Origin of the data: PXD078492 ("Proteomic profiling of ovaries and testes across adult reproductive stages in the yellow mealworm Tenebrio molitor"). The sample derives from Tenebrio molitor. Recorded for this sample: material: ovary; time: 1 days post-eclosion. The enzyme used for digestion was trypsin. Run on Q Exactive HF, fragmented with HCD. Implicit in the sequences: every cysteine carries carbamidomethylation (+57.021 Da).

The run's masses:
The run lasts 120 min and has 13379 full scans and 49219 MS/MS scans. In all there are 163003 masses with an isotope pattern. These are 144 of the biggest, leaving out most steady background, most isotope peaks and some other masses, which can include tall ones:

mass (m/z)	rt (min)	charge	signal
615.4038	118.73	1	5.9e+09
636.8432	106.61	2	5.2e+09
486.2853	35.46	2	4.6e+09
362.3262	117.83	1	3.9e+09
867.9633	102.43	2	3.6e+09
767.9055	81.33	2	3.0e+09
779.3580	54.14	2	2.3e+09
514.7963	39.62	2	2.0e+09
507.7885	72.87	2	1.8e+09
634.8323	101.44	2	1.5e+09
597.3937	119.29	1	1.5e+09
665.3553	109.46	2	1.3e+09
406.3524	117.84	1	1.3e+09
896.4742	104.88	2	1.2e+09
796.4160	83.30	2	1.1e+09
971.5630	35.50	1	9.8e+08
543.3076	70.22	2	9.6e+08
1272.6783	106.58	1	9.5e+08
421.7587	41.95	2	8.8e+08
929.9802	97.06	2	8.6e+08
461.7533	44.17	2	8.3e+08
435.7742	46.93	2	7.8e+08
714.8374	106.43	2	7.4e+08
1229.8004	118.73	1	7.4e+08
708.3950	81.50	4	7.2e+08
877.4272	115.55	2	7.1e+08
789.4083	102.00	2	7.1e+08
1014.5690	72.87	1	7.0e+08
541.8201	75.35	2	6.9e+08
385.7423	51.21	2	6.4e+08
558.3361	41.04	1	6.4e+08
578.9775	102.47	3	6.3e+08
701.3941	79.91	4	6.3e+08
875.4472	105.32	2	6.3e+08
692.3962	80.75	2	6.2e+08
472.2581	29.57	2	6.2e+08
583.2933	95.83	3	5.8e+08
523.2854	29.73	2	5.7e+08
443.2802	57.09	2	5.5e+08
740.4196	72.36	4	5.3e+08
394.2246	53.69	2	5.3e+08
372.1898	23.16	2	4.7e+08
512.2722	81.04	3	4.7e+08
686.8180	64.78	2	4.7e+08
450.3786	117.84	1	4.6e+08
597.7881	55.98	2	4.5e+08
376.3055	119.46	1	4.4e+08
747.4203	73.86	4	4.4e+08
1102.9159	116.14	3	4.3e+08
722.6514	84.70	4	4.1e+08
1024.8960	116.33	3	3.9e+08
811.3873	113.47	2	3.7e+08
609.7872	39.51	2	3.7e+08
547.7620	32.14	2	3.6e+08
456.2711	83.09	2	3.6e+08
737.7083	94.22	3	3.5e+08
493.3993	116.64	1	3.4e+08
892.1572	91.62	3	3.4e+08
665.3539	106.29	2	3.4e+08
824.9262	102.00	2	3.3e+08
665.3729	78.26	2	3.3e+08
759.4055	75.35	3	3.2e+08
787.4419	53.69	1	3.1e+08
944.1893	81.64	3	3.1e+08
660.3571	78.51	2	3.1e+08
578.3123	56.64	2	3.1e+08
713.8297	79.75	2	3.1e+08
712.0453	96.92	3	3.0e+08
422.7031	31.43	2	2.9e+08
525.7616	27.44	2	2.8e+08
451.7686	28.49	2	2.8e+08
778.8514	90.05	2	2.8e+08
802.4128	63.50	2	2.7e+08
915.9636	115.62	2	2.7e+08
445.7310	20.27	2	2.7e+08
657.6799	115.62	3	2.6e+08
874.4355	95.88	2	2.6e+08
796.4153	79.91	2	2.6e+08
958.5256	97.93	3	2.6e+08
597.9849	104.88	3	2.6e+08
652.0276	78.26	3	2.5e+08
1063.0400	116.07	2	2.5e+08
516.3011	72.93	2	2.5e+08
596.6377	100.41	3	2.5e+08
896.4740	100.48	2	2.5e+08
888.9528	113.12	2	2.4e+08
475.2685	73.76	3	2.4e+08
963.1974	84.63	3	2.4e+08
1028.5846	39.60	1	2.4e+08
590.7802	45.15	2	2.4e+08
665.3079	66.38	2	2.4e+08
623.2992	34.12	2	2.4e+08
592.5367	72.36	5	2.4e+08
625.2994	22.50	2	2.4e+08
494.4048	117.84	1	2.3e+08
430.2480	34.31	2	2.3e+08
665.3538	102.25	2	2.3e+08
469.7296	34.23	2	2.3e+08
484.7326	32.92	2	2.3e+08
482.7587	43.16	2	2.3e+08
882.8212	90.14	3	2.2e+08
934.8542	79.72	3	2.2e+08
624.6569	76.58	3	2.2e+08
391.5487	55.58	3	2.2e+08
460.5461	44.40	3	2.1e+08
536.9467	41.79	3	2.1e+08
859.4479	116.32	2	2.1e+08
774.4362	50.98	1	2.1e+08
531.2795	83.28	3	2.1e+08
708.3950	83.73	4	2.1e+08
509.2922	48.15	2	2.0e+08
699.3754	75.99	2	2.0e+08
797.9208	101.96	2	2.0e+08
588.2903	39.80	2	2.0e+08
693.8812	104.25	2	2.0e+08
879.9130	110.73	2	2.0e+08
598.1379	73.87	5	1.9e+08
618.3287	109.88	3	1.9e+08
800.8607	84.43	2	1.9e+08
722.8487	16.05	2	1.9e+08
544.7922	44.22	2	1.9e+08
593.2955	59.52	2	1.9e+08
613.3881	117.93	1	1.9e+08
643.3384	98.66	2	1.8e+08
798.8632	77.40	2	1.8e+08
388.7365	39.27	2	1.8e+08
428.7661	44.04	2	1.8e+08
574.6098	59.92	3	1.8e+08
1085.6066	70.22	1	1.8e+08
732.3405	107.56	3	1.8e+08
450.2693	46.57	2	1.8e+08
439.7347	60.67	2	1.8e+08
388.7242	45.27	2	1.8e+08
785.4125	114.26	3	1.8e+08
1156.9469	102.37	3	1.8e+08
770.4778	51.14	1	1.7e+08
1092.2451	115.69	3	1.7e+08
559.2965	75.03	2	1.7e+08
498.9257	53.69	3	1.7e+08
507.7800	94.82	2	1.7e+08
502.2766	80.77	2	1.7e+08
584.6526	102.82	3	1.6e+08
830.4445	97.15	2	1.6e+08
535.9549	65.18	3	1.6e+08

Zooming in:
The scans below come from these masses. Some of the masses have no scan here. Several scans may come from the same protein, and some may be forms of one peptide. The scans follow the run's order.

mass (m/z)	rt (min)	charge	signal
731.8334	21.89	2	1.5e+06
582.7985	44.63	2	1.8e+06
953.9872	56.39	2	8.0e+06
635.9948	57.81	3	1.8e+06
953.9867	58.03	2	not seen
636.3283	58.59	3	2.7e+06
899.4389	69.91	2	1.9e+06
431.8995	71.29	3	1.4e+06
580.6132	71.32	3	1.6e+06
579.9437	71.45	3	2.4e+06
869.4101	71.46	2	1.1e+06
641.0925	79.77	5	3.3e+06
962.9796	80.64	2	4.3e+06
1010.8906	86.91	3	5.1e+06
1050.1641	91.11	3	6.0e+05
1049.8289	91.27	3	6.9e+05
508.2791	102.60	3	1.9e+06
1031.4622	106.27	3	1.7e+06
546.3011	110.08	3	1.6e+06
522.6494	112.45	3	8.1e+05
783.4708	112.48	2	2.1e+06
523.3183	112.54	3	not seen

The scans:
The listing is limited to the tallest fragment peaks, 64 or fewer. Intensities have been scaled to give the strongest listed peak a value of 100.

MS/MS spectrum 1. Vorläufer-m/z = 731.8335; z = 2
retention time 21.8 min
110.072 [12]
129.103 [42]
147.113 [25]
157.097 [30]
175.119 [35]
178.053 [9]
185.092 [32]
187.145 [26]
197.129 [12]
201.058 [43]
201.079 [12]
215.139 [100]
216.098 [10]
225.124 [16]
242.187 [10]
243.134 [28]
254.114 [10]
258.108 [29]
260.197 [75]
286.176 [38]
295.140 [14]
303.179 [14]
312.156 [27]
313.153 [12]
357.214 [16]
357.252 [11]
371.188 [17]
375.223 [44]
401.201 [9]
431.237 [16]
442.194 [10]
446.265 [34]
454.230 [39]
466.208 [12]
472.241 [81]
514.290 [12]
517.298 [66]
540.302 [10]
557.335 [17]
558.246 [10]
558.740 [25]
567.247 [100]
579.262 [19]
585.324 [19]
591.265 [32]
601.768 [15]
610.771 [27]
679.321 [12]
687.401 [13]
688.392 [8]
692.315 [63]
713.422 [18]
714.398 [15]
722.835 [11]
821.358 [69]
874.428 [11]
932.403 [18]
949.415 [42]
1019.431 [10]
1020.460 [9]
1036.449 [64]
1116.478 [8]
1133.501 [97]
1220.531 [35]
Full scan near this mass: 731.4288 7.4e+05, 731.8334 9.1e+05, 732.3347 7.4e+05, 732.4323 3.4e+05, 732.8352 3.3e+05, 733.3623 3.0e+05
Likeliest peptide: ELSPSQETCQQR (prob. 0.99)
Fragment annotation: internal SP-CO (157.097) | y1 (175.119) | internal SP (185.092) | a2 (215.139) | internal SQ (216.098) | b2-H2O (225.124) | b2 (243.134) | internal QE (258.108) | internal PSQ-H2O (295.140) | y2 (303.179) | b3-H2O (312.156) | internal PSQ (313.153) | y3 (431.237) | internal PSQE (442.194) | y7-H2O^2 (466.208) | y9-H2O^2 (558.246) | y9-NH3^2 (558.740) | y4 (591.265) | y10-H2O^2 (601.768) | y10^2 (610.771) | y5 (692.315) | prec-H2O^2 (722.835) | y6 (821.358) | y7 (949.415) | y8 (1036.449) | y9-NH3 (1116.478) | y9 (1133.501) | y10 (1220.531)

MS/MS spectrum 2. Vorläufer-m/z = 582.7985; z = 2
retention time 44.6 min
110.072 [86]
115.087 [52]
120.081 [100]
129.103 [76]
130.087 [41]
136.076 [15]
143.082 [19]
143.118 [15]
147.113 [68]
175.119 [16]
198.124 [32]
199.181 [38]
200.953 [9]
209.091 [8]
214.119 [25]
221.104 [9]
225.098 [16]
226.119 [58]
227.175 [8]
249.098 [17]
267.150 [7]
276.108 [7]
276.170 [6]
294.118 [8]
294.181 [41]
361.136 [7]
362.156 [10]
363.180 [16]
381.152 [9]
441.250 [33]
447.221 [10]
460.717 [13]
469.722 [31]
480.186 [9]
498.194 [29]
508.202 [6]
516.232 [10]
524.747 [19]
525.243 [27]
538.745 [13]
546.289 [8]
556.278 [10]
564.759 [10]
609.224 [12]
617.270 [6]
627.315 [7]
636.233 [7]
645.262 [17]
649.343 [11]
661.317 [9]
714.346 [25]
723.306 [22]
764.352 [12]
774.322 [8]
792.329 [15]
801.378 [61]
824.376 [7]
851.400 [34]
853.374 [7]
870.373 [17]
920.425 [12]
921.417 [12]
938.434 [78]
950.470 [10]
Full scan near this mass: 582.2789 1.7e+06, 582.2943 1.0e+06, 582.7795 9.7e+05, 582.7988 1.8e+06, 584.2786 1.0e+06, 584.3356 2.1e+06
Likeliest peptide: LINYDVNEGK (prob. 0.99)
Fragment annotation: y1-H2O (129.103) | y1-NH3 (130.087) | immonium Y (136.076) | y1 (147.113) | a2 (199.181) | b2 (227.175) | y4 (447.221) | y8^2 (469.722) | y5 (546.289) | y6 (661.317) | y7 (824.376) | y8-H2O (920.425) | y8 (938.434)

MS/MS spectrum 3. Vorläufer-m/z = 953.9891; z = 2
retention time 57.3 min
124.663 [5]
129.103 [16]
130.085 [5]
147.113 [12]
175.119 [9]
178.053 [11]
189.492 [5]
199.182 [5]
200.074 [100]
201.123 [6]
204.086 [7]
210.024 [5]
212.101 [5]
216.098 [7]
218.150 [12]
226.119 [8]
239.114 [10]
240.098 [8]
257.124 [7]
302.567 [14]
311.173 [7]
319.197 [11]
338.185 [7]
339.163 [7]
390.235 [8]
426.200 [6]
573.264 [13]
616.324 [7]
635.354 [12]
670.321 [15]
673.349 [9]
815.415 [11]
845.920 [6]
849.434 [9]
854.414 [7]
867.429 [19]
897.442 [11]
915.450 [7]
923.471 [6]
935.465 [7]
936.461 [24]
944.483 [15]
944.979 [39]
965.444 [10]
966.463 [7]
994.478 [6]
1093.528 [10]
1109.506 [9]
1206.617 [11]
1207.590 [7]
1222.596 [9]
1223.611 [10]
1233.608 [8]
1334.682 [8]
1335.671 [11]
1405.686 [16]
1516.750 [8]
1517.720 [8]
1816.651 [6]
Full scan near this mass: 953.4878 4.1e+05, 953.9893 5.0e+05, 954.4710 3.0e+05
Likeliest peptide: QQVSQLLDANYDQQKK as its M+1 isotope (prob. 0.90)
Fragment annotation: y1-H2O (129.103) | y1-NH3 (130.085) | y1 (147.113) | b2-H2O (239.114) | b2-NH3 (240.098) | b2 (257.124) | b3-H2O (338.185) | b3-NH3 (339.163) | b4-NH3 (426.200) | y7 (923.471) | prec-H2O^2 (944.483) | prec-NH3^2 (944.979) | b9-NH3 (966.463) | y8 (994.478) | y9 (1109.506) | y10 (1222.596) | y11 (1335.671)

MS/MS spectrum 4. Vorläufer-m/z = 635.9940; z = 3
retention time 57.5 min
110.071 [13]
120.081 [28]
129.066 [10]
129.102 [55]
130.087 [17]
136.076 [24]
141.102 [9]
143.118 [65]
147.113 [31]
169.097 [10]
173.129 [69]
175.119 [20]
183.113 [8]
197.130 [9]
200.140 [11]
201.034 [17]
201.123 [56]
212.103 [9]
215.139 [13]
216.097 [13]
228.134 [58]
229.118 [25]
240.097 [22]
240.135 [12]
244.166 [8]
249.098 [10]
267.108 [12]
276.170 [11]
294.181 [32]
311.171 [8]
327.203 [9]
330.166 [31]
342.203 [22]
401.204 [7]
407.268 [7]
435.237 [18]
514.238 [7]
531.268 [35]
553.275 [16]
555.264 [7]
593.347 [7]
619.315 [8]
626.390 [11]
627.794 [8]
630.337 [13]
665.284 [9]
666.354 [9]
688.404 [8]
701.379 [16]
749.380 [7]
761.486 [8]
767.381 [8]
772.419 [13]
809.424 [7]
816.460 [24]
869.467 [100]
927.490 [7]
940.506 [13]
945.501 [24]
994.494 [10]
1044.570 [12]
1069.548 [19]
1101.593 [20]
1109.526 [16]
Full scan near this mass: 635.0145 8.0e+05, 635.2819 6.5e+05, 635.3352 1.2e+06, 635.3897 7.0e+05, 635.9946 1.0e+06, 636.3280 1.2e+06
Likeliest peptide: QQVSQLLDANYDQQKK (prob. 0.90)
Fragment annotation: y1-H2O (129.102) | y1-NH3 (130.087) | immonium Y (136.076) | y1 (147.113) | b2-NH3 (240.097) | b5-H2O (553.275) | y9^2 (555.264) | b6-H2O (666.354) | y13-NH3^2 (767.381) | y6 (809.424) | y8 (994.494) | y9 (1109.526)

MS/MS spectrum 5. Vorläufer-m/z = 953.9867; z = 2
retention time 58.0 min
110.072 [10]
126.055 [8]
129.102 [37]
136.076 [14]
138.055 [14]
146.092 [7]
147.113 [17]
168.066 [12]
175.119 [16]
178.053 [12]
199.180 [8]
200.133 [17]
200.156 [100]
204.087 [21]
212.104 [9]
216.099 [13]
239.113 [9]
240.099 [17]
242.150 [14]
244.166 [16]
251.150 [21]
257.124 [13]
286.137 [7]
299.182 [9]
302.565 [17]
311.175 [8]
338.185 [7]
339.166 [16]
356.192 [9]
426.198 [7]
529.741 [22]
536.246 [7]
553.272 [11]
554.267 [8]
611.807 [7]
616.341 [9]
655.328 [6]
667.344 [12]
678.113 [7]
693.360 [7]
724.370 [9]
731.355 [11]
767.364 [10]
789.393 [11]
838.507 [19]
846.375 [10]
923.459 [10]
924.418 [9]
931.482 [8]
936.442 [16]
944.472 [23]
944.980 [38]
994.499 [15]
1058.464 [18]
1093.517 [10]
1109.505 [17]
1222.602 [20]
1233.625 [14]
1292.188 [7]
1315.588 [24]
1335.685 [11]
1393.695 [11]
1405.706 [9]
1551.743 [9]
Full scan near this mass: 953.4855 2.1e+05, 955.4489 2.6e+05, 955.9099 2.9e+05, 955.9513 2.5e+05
Likeliest peptide: QQVSQLLDANYDQQKK as its M+1 isotope (prob. 0.99)
Fragment annotation: y1-H2O (129.102) | immonium Y (136.076) | y1 (147.113) | b2-H2O (239.113) | b2-NH3 (240.099) | b2 (257.124) | b3-H2O (338.185) | b3-NH3 (339.166) | b3 (356.192) | b4-NH3 (426.198) | b5-H2O (553.272) | y10^2 (611.807) | b6-NH3 (667.344) | y7 (923.459) | prec-H2O^2 (944.472) | prec-NH3^2 (944.980) | y8 (994.499) | y10 (1222.602) | y11 (1335.685)

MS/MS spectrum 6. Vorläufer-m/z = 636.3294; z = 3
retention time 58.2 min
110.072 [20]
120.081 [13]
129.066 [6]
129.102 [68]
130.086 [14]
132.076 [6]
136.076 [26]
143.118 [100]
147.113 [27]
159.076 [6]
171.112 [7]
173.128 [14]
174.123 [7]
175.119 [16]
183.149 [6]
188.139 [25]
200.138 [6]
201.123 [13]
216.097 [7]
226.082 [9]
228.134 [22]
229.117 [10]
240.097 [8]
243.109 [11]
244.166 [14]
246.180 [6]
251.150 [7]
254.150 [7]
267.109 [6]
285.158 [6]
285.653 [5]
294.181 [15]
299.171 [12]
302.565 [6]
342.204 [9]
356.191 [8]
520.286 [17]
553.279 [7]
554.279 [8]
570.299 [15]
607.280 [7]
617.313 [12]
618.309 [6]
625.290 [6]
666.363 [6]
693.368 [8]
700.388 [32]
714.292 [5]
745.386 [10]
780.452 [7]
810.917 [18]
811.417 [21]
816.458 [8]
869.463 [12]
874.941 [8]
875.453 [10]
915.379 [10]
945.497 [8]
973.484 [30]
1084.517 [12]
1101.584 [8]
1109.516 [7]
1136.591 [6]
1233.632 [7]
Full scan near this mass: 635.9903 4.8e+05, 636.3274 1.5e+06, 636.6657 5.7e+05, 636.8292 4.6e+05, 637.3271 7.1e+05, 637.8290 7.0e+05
Likeliest peptide: QQVSQLLDANYDQQKK as its M+1 isotope (prob. 0.60)
Fragment annotation: y1-H2O (129.102) | y1-NH3 (130.086) | immonium Y (136.076) | y1 (147.113) | b2-NH3 (240.097) | b3 (356.191) | b5-H2O (553.279) | b5-H2O isotope (554.279) | b6-H2O (666.363) | y9 (1109.516)

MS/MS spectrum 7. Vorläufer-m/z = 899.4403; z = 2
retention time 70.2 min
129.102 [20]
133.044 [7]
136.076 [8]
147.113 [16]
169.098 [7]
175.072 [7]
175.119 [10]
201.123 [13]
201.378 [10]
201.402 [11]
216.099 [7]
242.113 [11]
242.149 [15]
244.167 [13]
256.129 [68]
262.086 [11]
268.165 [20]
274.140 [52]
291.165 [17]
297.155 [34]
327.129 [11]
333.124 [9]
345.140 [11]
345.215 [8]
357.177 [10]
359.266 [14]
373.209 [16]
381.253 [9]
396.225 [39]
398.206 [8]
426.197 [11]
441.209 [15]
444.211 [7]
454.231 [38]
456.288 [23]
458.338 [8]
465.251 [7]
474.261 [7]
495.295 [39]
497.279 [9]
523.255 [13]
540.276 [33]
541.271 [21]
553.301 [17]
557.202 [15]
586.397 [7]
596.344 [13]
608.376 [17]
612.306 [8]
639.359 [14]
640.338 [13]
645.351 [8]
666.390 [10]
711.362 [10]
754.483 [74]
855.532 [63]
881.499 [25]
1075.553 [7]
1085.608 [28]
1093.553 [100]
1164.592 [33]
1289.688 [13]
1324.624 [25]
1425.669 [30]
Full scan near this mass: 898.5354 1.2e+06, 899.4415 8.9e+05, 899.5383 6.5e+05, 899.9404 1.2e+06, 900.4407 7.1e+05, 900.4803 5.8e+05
Likeliest peptide: SSVVTCAPDNTLVYGSK (prob. 0.99)
Fragment annotation: y1-H2O (129.102) | immonium C(cam) (133.044) | immonium Y (136.076) | y1 (147.113) | b2 (175.072) | b3-H2O (256.129) | b3 (274.140) | y3 (291.165) | internal PDN (327.129) | internal TCA (333.124) | a4 (345.215) | b4 (373.209) | internal DNTL (444.211) | y4 (454.231) | b5 (474.261) | y5 (553.301) | y6 (666.390) | y10-H2O (1075.553) | y10 (1093.553) | y11 (1164.592) | y12 (1324.624) | y13 (1425.669)

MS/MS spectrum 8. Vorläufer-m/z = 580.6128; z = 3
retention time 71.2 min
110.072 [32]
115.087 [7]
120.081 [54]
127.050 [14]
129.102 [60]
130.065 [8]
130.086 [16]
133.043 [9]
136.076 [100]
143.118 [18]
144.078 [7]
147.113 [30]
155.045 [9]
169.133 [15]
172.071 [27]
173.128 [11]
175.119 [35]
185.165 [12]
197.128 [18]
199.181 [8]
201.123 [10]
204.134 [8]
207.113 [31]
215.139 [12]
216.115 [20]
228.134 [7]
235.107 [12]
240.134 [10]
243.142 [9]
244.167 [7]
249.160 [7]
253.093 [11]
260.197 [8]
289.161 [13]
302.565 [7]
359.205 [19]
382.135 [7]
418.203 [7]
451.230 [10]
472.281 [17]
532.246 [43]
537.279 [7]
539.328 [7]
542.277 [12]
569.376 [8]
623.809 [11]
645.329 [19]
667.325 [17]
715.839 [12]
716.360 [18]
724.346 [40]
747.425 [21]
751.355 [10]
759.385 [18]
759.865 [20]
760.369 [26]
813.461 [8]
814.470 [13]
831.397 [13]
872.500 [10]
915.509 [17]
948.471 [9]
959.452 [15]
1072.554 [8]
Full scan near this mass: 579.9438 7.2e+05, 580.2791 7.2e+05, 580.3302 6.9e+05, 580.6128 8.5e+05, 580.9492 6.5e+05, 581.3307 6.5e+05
Likeliest peptide: GNLEDHIQDAINENR as its M+2 isotope (prob. 0.99)
Fragment annotation: immonium H (110.072) | a2 (144.078) | b2-NH3 (155.045) | b2 (172.071) | y1 (175.119) | y2 (289.161) | internal EDH (382.135) | y3 (418.203) | y4 (532.246) | y5 (645.329) | y6 (716.360) | y7 (831.397) | y8 (959.452)

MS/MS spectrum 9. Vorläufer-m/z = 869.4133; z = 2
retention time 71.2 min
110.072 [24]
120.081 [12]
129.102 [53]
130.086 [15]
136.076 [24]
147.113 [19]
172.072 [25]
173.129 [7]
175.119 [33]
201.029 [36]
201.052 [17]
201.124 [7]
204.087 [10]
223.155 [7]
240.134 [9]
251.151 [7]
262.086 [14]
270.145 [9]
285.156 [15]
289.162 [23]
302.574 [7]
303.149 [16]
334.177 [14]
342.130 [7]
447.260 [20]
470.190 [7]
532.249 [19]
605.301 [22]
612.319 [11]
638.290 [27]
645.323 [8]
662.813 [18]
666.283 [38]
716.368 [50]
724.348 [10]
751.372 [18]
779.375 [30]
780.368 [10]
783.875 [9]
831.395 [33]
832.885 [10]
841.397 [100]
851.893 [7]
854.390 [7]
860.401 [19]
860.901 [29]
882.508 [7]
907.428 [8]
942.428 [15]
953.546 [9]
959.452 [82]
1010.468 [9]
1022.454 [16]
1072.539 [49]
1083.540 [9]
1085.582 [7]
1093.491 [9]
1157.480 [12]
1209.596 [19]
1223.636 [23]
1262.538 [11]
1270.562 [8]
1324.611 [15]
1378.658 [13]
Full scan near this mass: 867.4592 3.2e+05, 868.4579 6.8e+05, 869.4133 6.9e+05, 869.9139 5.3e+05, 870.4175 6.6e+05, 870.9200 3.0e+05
Likeliest peptide: GNLEDHIQDAINENR (prob. 0.99)
Fragment annotation: immonium H (110.072) | b2 (172.072) | y1 (175.119) | internal HI-CO (223.155) | internal HI (251.151) | b3 (285.156) | y2 (289.162) | y4 (532.249) | y10^2 (605.301) | a6 (638.290) | y11^2 (662.813) | b6 (666.283) | y6 (716.368) | a7 (751.372) | b7 (779.375) | y13^2 (783.875) | y7 (831.395) | prec-H2O^2 (860.401) | prec-NH3^2 (860.901) | b8 (907.428) | y8-NH3 (942.428) | y8 (959.452) | b9 (1022.454) | y9 (1072.539) | b10 (1093.491) | y10 (1209.596)

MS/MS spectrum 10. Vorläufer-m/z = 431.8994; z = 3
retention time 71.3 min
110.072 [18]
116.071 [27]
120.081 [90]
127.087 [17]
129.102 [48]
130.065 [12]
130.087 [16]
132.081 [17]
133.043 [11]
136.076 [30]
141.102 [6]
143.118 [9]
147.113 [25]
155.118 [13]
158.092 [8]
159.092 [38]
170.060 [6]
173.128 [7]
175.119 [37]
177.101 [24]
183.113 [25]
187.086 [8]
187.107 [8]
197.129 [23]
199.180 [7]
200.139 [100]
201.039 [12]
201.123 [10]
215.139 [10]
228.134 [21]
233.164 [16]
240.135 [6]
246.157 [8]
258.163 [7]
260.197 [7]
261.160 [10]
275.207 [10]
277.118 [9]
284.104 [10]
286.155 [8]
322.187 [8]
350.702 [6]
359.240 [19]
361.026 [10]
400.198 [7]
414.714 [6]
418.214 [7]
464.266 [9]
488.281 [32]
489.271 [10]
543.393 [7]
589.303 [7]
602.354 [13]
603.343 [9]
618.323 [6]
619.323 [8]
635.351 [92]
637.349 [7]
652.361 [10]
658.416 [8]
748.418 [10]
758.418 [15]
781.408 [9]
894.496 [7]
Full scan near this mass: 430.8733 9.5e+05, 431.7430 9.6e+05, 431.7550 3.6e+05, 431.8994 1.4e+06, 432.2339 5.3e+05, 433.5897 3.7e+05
Likeliest peptide: VWNLETFEKK (prob. 0.90)
Fragment annotation: immonium F (120.081) | y1-H2O (129.102) | y1-NH3 (130.087) | y1 (147.113) | immonium W (159.092) | y2 (275.207) | b2 (286.155) | b3 (400.198) | y9-NH3^2 (589.303) | y5 (652.361) | y6 (781.408) | y7 (894.496)

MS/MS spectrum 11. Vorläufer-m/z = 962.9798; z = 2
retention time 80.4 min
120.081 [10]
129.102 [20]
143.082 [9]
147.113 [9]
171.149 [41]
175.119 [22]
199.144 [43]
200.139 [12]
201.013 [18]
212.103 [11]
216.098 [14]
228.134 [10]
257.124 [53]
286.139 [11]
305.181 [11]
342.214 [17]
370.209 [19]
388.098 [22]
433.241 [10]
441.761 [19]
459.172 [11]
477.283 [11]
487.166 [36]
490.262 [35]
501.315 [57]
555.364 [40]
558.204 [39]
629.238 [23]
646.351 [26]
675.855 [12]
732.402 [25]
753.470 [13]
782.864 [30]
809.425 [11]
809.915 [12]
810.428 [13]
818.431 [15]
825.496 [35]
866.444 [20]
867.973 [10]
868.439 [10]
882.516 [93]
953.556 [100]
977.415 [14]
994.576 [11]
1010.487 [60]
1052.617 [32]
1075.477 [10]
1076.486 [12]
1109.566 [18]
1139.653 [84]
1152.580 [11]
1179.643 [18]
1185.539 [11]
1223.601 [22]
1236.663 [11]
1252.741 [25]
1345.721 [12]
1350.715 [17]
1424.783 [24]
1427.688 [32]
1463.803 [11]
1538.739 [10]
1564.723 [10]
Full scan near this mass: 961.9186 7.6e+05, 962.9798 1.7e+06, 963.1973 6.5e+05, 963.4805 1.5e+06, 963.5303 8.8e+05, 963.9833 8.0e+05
Likeliest peptide: AANLQGFNVGSGYGVGGASAK (prob. 0.75)
Fragment annotation: immonium F (120.081) | y1-H2O (129.102) | b2 (143.082) | y1 (147.113) | y2-H2O (200.139) | internal GAS (216.098) | b3 (257.124) | y3 (305.181) | a4 (342.214) | b4 (370.209) | y5 (433.241) | y6 (490.262) | y8 (646.351) | y9 (809.425) | y10 (866.444) | y12 (1010.487) | y13 (1109.566) | y14 (1223.601) | y16 (1427.688) | y17-NH3 (1538.739)

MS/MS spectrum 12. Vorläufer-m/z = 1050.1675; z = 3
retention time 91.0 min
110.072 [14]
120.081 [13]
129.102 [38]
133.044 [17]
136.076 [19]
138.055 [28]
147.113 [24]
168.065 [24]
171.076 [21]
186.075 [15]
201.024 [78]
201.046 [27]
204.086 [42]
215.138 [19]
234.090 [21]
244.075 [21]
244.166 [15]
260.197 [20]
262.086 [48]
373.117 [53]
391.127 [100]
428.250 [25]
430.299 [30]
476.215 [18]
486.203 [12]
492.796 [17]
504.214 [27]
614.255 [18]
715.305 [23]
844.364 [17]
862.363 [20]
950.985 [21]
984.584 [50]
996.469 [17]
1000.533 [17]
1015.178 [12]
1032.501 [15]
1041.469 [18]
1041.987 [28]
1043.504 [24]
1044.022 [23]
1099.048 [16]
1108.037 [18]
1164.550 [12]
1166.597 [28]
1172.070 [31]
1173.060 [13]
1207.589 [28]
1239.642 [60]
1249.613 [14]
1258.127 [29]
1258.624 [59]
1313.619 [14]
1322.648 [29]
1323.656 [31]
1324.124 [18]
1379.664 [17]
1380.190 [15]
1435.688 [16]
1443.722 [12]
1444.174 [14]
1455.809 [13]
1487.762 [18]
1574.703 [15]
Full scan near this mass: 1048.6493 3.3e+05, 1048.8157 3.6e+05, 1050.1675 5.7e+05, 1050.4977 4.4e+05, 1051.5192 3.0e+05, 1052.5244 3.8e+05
Likeliest peptide: CTEIETAEQNATTENEENVPSRVDAVLK as its M+1 isotope (prob. 0.90)
Fragment annotation: y1-H2O (129.102) | a1 (133.044) | y1 (147.113) | a2 (234.090) | b2-H2O (244.075) | y2 (260.197) | b2 (262.086) | b3-H2O (373.117) | b3 (391.127) | y4 (430.299) | a4 (476.215) | b4-H2O (486.203) | y9^2 (492.796) | b4 (504.214) | y17^2 (950.985) | y9 (984.584) | y19^2 (1043.504) | y20-NH3^2 (1099.048) | y21^2 (1172.070) | y22^2 (1207.589) | y23-NH3^2 (1249.613) | y23^2 (1258.127) | y23^2 isotope (1258.624) | y24-H2O^2 (1313.619) | y24^2 (1322.648) | y26^2 (1443.722) | y13 (1455.809)

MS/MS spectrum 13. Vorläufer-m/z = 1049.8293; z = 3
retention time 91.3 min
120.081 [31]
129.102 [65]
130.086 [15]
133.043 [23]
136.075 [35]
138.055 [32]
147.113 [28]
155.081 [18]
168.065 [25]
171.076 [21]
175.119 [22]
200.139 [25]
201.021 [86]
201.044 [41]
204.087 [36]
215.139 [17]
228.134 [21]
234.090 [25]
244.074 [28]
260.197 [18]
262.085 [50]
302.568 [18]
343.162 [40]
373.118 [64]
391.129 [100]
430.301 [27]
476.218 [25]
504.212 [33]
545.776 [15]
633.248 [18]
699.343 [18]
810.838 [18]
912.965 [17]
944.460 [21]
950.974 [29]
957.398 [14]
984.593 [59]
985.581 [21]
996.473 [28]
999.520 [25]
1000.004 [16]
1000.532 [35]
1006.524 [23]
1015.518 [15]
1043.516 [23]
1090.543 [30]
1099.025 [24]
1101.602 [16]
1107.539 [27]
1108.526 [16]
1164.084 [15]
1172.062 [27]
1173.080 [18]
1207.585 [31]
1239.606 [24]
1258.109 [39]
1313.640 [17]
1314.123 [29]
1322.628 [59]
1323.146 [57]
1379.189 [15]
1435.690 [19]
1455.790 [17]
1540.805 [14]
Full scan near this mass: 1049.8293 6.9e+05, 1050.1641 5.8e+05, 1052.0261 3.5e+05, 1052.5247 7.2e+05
Likeliest peptide: CTEIETAEQNATTENEENVPSRVDAVLK (prob. 0.99)
Fragment annotation: y1-H2O (129.102) | y1-NH3 (130.086) | a1 (133.043) | y1 (147.113) | a2 (234.090) | b2-H2O (244.074) | y2 (260.197) | b2 (262.085) | internal ENV (343.162) | b3-H2O (373.118) | b3 (391.129) | y4 (430.301) | a4 (476.218) | b4 (504.212) | b5 (633.248) | y17^2 (950.974) | y9 (984.593) | y19^2 (1043.516) | y20-NH3^2 (1099.025) | y20^2 (1107.539) | y21^2 (1172.062) | y22^2 (1207.585) | y23^2 (1258.109) | y24-H2O^2 (1313.640) | y24-NH3^2 (1314.123) | y24^2 (1322.628) | y25^2 (1379.189) | y13 (1455.790)

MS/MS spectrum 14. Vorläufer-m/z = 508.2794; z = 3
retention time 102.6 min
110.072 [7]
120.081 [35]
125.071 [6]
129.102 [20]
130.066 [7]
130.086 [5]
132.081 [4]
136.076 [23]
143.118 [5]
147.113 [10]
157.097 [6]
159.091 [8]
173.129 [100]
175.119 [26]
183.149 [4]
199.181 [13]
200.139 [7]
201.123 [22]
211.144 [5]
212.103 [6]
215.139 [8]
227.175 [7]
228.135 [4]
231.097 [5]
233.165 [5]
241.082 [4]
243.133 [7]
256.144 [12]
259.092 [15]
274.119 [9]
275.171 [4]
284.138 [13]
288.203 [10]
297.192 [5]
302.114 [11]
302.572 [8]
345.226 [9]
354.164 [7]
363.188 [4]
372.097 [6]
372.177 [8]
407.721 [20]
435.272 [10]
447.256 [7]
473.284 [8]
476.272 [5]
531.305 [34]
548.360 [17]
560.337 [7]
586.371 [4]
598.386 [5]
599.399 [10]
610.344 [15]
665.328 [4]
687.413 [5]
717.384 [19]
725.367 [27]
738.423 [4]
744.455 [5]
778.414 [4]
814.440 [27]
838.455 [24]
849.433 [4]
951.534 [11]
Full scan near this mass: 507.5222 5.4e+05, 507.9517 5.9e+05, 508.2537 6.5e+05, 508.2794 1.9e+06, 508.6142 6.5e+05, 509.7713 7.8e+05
Likeliest peptide: SLEELLLDANHIR (prob. 0.99)
Fragment annotation: immonium H (110.072) | a2 (173.129) | y1 (175.119) | b2 (201.123) | y2 (288.203) | internal LEE-H2O (354.164) | y6^2 (363.188) | internal LEE (372.177) | y8^2 (476.272) | y5 (610.344) | y6 (725.367) | y7 (838.455) | y8 (951.534)

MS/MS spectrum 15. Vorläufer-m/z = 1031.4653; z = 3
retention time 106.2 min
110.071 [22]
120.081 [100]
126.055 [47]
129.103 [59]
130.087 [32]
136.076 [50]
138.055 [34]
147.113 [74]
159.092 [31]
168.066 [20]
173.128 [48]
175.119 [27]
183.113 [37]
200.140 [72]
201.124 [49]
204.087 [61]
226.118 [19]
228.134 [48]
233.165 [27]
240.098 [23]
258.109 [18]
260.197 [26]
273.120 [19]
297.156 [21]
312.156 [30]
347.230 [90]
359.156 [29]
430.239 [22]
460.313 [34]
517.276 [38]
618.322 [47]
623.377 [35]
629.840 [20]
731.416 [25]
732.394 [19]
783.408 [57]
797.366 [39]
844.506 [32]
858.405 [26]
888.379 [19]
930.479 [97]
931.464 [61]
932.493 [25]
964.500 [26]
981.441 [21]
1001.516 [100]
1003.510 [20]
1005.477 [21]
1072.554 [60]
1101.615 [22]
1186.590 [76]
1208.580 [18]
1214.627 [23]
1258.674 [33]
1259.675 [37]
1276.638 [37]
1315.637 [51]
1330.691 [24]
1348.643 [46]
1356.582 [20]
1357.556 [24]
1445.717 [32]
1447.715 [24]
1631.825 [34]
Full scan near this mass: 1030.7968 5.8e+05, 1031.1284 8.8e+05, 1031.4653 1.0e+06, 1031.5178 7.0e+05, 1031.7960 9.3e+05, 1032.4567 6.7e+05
Likeliest peptide: VTEQWAEHCTNTGNFENAAFCYISLK as its M+2 isotope (prob. 0.98)
Fragment annotation: immonium H (110.071) | immonium F (120.081) | y1-H2O (129.103) | y1-NH3 (130.087) | immonium Y (136.076) | y1 (147.113) | immonium W (159.092) | a2 (173.128) | b2-H2O (183.113) | b2 (201.124) | internal EQ-H2O (240.098) | internal EQ (258.109) | y2 (260.197) | internal NTG (273.120) | b3-H2O (312.156) | y3 (347.230) | internal TEQ (359.156) | y4 (460.313) | y5 (623.377) | y6 (783.408) | b15^2 (888.379) | y7 (930.479) | b8 (981.441) | y8 (1001.516) | y9 (1072.554) | y10 (1186.590) | y11 (1315.637)

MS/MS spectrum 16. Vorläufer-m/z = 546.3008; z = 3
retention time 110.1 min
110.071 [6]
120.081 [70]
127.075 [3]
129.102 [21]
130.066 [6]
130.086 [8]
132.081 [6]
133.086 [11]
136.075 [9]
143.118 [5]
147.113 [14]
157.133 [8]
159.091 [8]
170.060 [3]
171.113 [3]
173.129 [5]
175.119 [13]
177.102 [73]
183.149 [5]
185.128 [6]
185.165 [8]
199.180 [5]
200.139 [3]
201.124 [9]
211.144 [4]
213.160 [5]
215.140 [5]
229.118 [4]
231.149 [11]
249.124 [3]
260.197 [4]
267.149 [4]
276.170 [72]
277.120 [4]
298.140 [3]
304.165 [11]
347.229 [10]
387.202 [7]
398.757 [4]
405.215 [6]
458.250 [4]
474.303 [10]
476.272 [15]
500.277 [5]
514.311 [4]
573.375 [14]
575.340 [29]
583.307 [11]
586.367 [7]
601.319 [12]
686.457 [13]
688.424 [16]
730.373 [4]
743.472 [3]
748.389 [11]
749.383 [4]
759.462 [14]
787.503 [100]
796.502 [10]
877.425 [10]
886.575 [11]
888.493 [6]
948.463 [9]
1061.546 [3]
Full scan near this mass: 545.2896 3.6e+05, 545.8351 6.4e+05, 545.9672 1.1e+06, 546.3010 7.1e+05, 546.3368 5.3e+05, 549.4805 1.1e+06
Likeliest peptide: KLEETFEALVESIK as its M+1 isotope (prob. 0.99)
Fragment annotation: immonium F (120.081) | y1-H2O (129.102) | y1-NH3 (130.086) | y1 (147.113) | y2 (260.197) | y3 (347.229) | y4 (476.272) | y5 (575.340) | b5-H2O (583.307) | b5 (601.319) | y6 (688.424) | b6-H2O (730.373) | b6 (748.389) | y7 (759.462) | b7 (877.425) | b8 (948.463) | b9 (1061.546)

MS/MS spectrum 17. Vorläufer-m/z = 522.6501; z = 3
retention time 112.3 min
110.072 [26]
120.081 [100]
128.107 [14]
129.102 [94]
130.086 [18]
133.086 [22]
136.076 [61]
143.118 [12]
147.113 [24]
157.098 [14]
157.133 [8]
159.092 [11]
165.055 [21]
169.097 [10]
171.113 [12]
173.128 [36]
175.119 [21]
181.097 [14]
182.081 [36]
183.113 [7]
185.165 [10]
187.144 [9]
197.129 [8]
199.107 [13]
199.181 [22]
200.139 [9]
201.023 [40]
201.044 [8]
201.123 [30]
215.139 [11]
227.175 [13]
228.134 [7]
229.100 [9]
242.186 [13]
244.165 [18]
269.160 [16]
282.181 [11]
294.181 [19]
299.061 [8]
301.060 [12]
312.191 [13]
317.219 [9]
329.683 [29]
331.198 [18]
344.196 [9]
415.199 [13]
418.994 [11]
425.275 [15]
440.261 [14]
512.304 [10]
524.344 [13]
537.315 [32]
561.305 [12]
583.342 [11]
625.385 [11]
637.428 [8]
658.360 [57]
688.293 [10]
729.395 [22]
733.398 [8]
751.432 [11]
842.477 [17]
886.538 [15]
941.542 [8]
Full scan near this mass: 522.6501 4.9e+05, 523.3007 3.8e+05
Likeliest peptide: VTPTLIVLAPMVSPK (prob. 0.99)
Fragment annotation: y1-H2O (129.102) | y1-NH3 (130.086) | y1 (147.113) | y3-H2O^2 (157.098) | a2 (173.128) | b2-H2O (183.113) | b2 (201.123) | y2 (244.165) | internal LAP (282.181) | internal PTL-H2O (294.181) | internal PTL (312.191) | y6^2 (329.683) | y3 (331.198) | internal PMVS (415.199) | internal PTLI (425.275) | b5 (512.304) | internal PTLIV (524.344) | y5 (561.305) | b6 (625.385) | internal PTLIVL (637.428) | y6 (658.360) | y7 (729.395) | y8 (842.477) | y9 (941.542)

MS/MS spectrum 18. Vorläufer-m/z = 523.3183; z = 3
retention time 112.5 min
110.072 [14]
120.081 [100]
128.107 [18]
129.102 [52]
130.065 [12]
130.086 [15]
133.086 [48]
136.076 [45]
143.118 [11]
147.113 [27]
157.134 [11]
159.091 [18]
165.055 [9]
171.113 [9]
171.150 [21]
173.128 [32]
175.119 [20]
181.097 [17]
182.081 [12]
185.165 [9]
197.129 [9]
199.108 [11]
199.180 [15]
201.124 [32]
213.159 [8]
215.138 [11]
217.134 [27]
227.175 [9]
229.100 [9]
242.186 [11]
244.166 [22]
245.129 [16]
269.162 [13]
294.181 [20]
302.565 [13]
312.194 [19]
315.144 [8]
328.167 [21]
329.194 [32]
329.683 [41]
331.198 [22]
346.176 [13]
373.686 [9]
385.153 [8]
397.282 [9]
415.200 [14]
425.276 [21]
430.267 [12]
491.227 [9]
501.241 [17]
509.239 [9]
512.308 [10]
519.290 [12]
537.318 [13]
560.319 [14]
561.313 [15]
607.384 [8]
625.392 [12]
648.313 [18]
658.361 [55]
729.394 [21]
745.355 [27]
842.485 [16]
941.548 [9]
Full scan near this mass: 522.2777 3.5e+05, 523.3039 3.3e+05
Likeliest peptide: VTPTLIVLAPMVSPK as its M+2 isotope (prob. 0.99)
Fragment annotation: y1-H2O (129.102) | y1-NH3 (130.086) | y1 (147.113) | a2 (173.128) | b2 (201.124) | y2 (244.166) | internal PTL-H2O (294.181) | internal PTL (312.194) | internal PMV (328.167) | y6^2 (329.683) | y3 (331.198) | internal IVLA (397.282) | internal PMVS (415.200) | internal PTLI (425.276) | y4 (430.267) | b5 (512.308) | y5 (561.313) | b6-H2O (607.384) | b6 (625.392) | y6 (658.361) | y7 (729.394) | y8 (842.485) | y9 (941.548)

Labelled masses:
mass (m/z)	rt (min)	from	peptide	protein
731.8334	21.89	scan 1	ELSPSQETCQQR	Gem-associated protein 5 (A0A8J6H587)
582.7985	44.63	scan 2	LINYDVNEGK	Gem-associated protein 5 (A0A8J6H587)
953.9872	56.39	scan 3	QQVSQLLDANYDQQKK as its M+1 isotope	Gem-associated protein 5 (A0A8J6H587)
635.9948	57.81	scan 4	QQVSQLLDANYDQQKK	Gem-associated protein 5 (A0A8J6H587)
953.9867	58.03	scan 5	QQVSQLLDANYDQQKK as its M+1 isotope	Gem-associated protein 5 (A0A8J6H587)
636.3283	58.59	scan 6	QQVSQLLDANYDQQKK as its M+1 isotope (uncertain)	Gem-associated protein 5 (A0A8J6H587), if the peptide is right
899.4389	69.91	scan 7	SSVVTCAPDNTLVYGSK	Gem-associated protein 5 (A0A8J6H587)
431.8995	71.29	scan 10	VWNLETFEKK	Gem-associated protein 5 (A0A8J6H587)
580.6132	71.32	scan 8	GNLEDHIQDAINENR as its M+2 isotope	Gem-associated protein 5 (A0A8J6H587)
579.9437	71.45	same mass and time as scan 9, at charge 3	GNLEDHIQDAINENR	Gem-associated protein 5 (A0A8J6H587)
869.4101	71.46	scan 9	GNLEDHIQDAINENR	Gem-associated protein 5 (A0A8J6H587)
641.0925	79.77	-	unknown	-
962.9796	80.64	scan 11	AANLQGFNVGSGYGVGGASAK (uncertain)	-
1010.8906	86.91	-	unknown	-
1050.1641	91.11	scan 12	CTEIETAEQNATTENEENVPSRVDAVLK as its M+1 isotope	Gem-associated protein 5 (A0A8J6H587)
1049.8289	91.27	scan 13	CTEIETAEQNATTENEENVPSRVDAVLK	Gem-associated protein 5 (A0A8J6H587)
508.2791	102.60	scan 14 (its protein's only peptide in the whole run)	SLEELLLDANHIR	Splicing factor 1 (A0A8J6LHI5) (rests on one peptide)
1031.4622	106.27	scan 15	VTEQWAEHCTNTGNFENAAFCYISLK as its M+2 isotope	Gem-associated protein 5 (A0A8J6H587)
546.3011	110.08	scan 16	KLEETFEALVESIK as its M+1 isotope	Gem-associated protein 5 (A0A8J6H587)
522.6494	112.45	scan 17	VTPTLIVLAPMVSPK	Gem-associated protein 5 (A0A8J6H587)
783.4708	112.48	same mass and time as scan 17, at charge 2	VTPTLIVLAPMVSPK	Gem-associated protein 5 (A0A8J6H587)
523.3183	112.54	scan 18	VTPTLIVLAPMVSPK as its M+2 isotope	Gem-associated protein 5 (A0A8J6H587)

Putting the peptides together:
- Scans 1, 2, 3, 4, 5, 7, 8, 9, 10, 12, 13, 15, 16, 17 and 18: 10 peptides of Gem-associated protein 5 (GEV33_014665, A0A8J6H587). These scans cover residues 15-31, 86-95, 320-345, 580-589, 1008-1023, 1038-1067, 1135-1160 and 1201-1228 of its 1288 residues. Scan 6 may belong here too.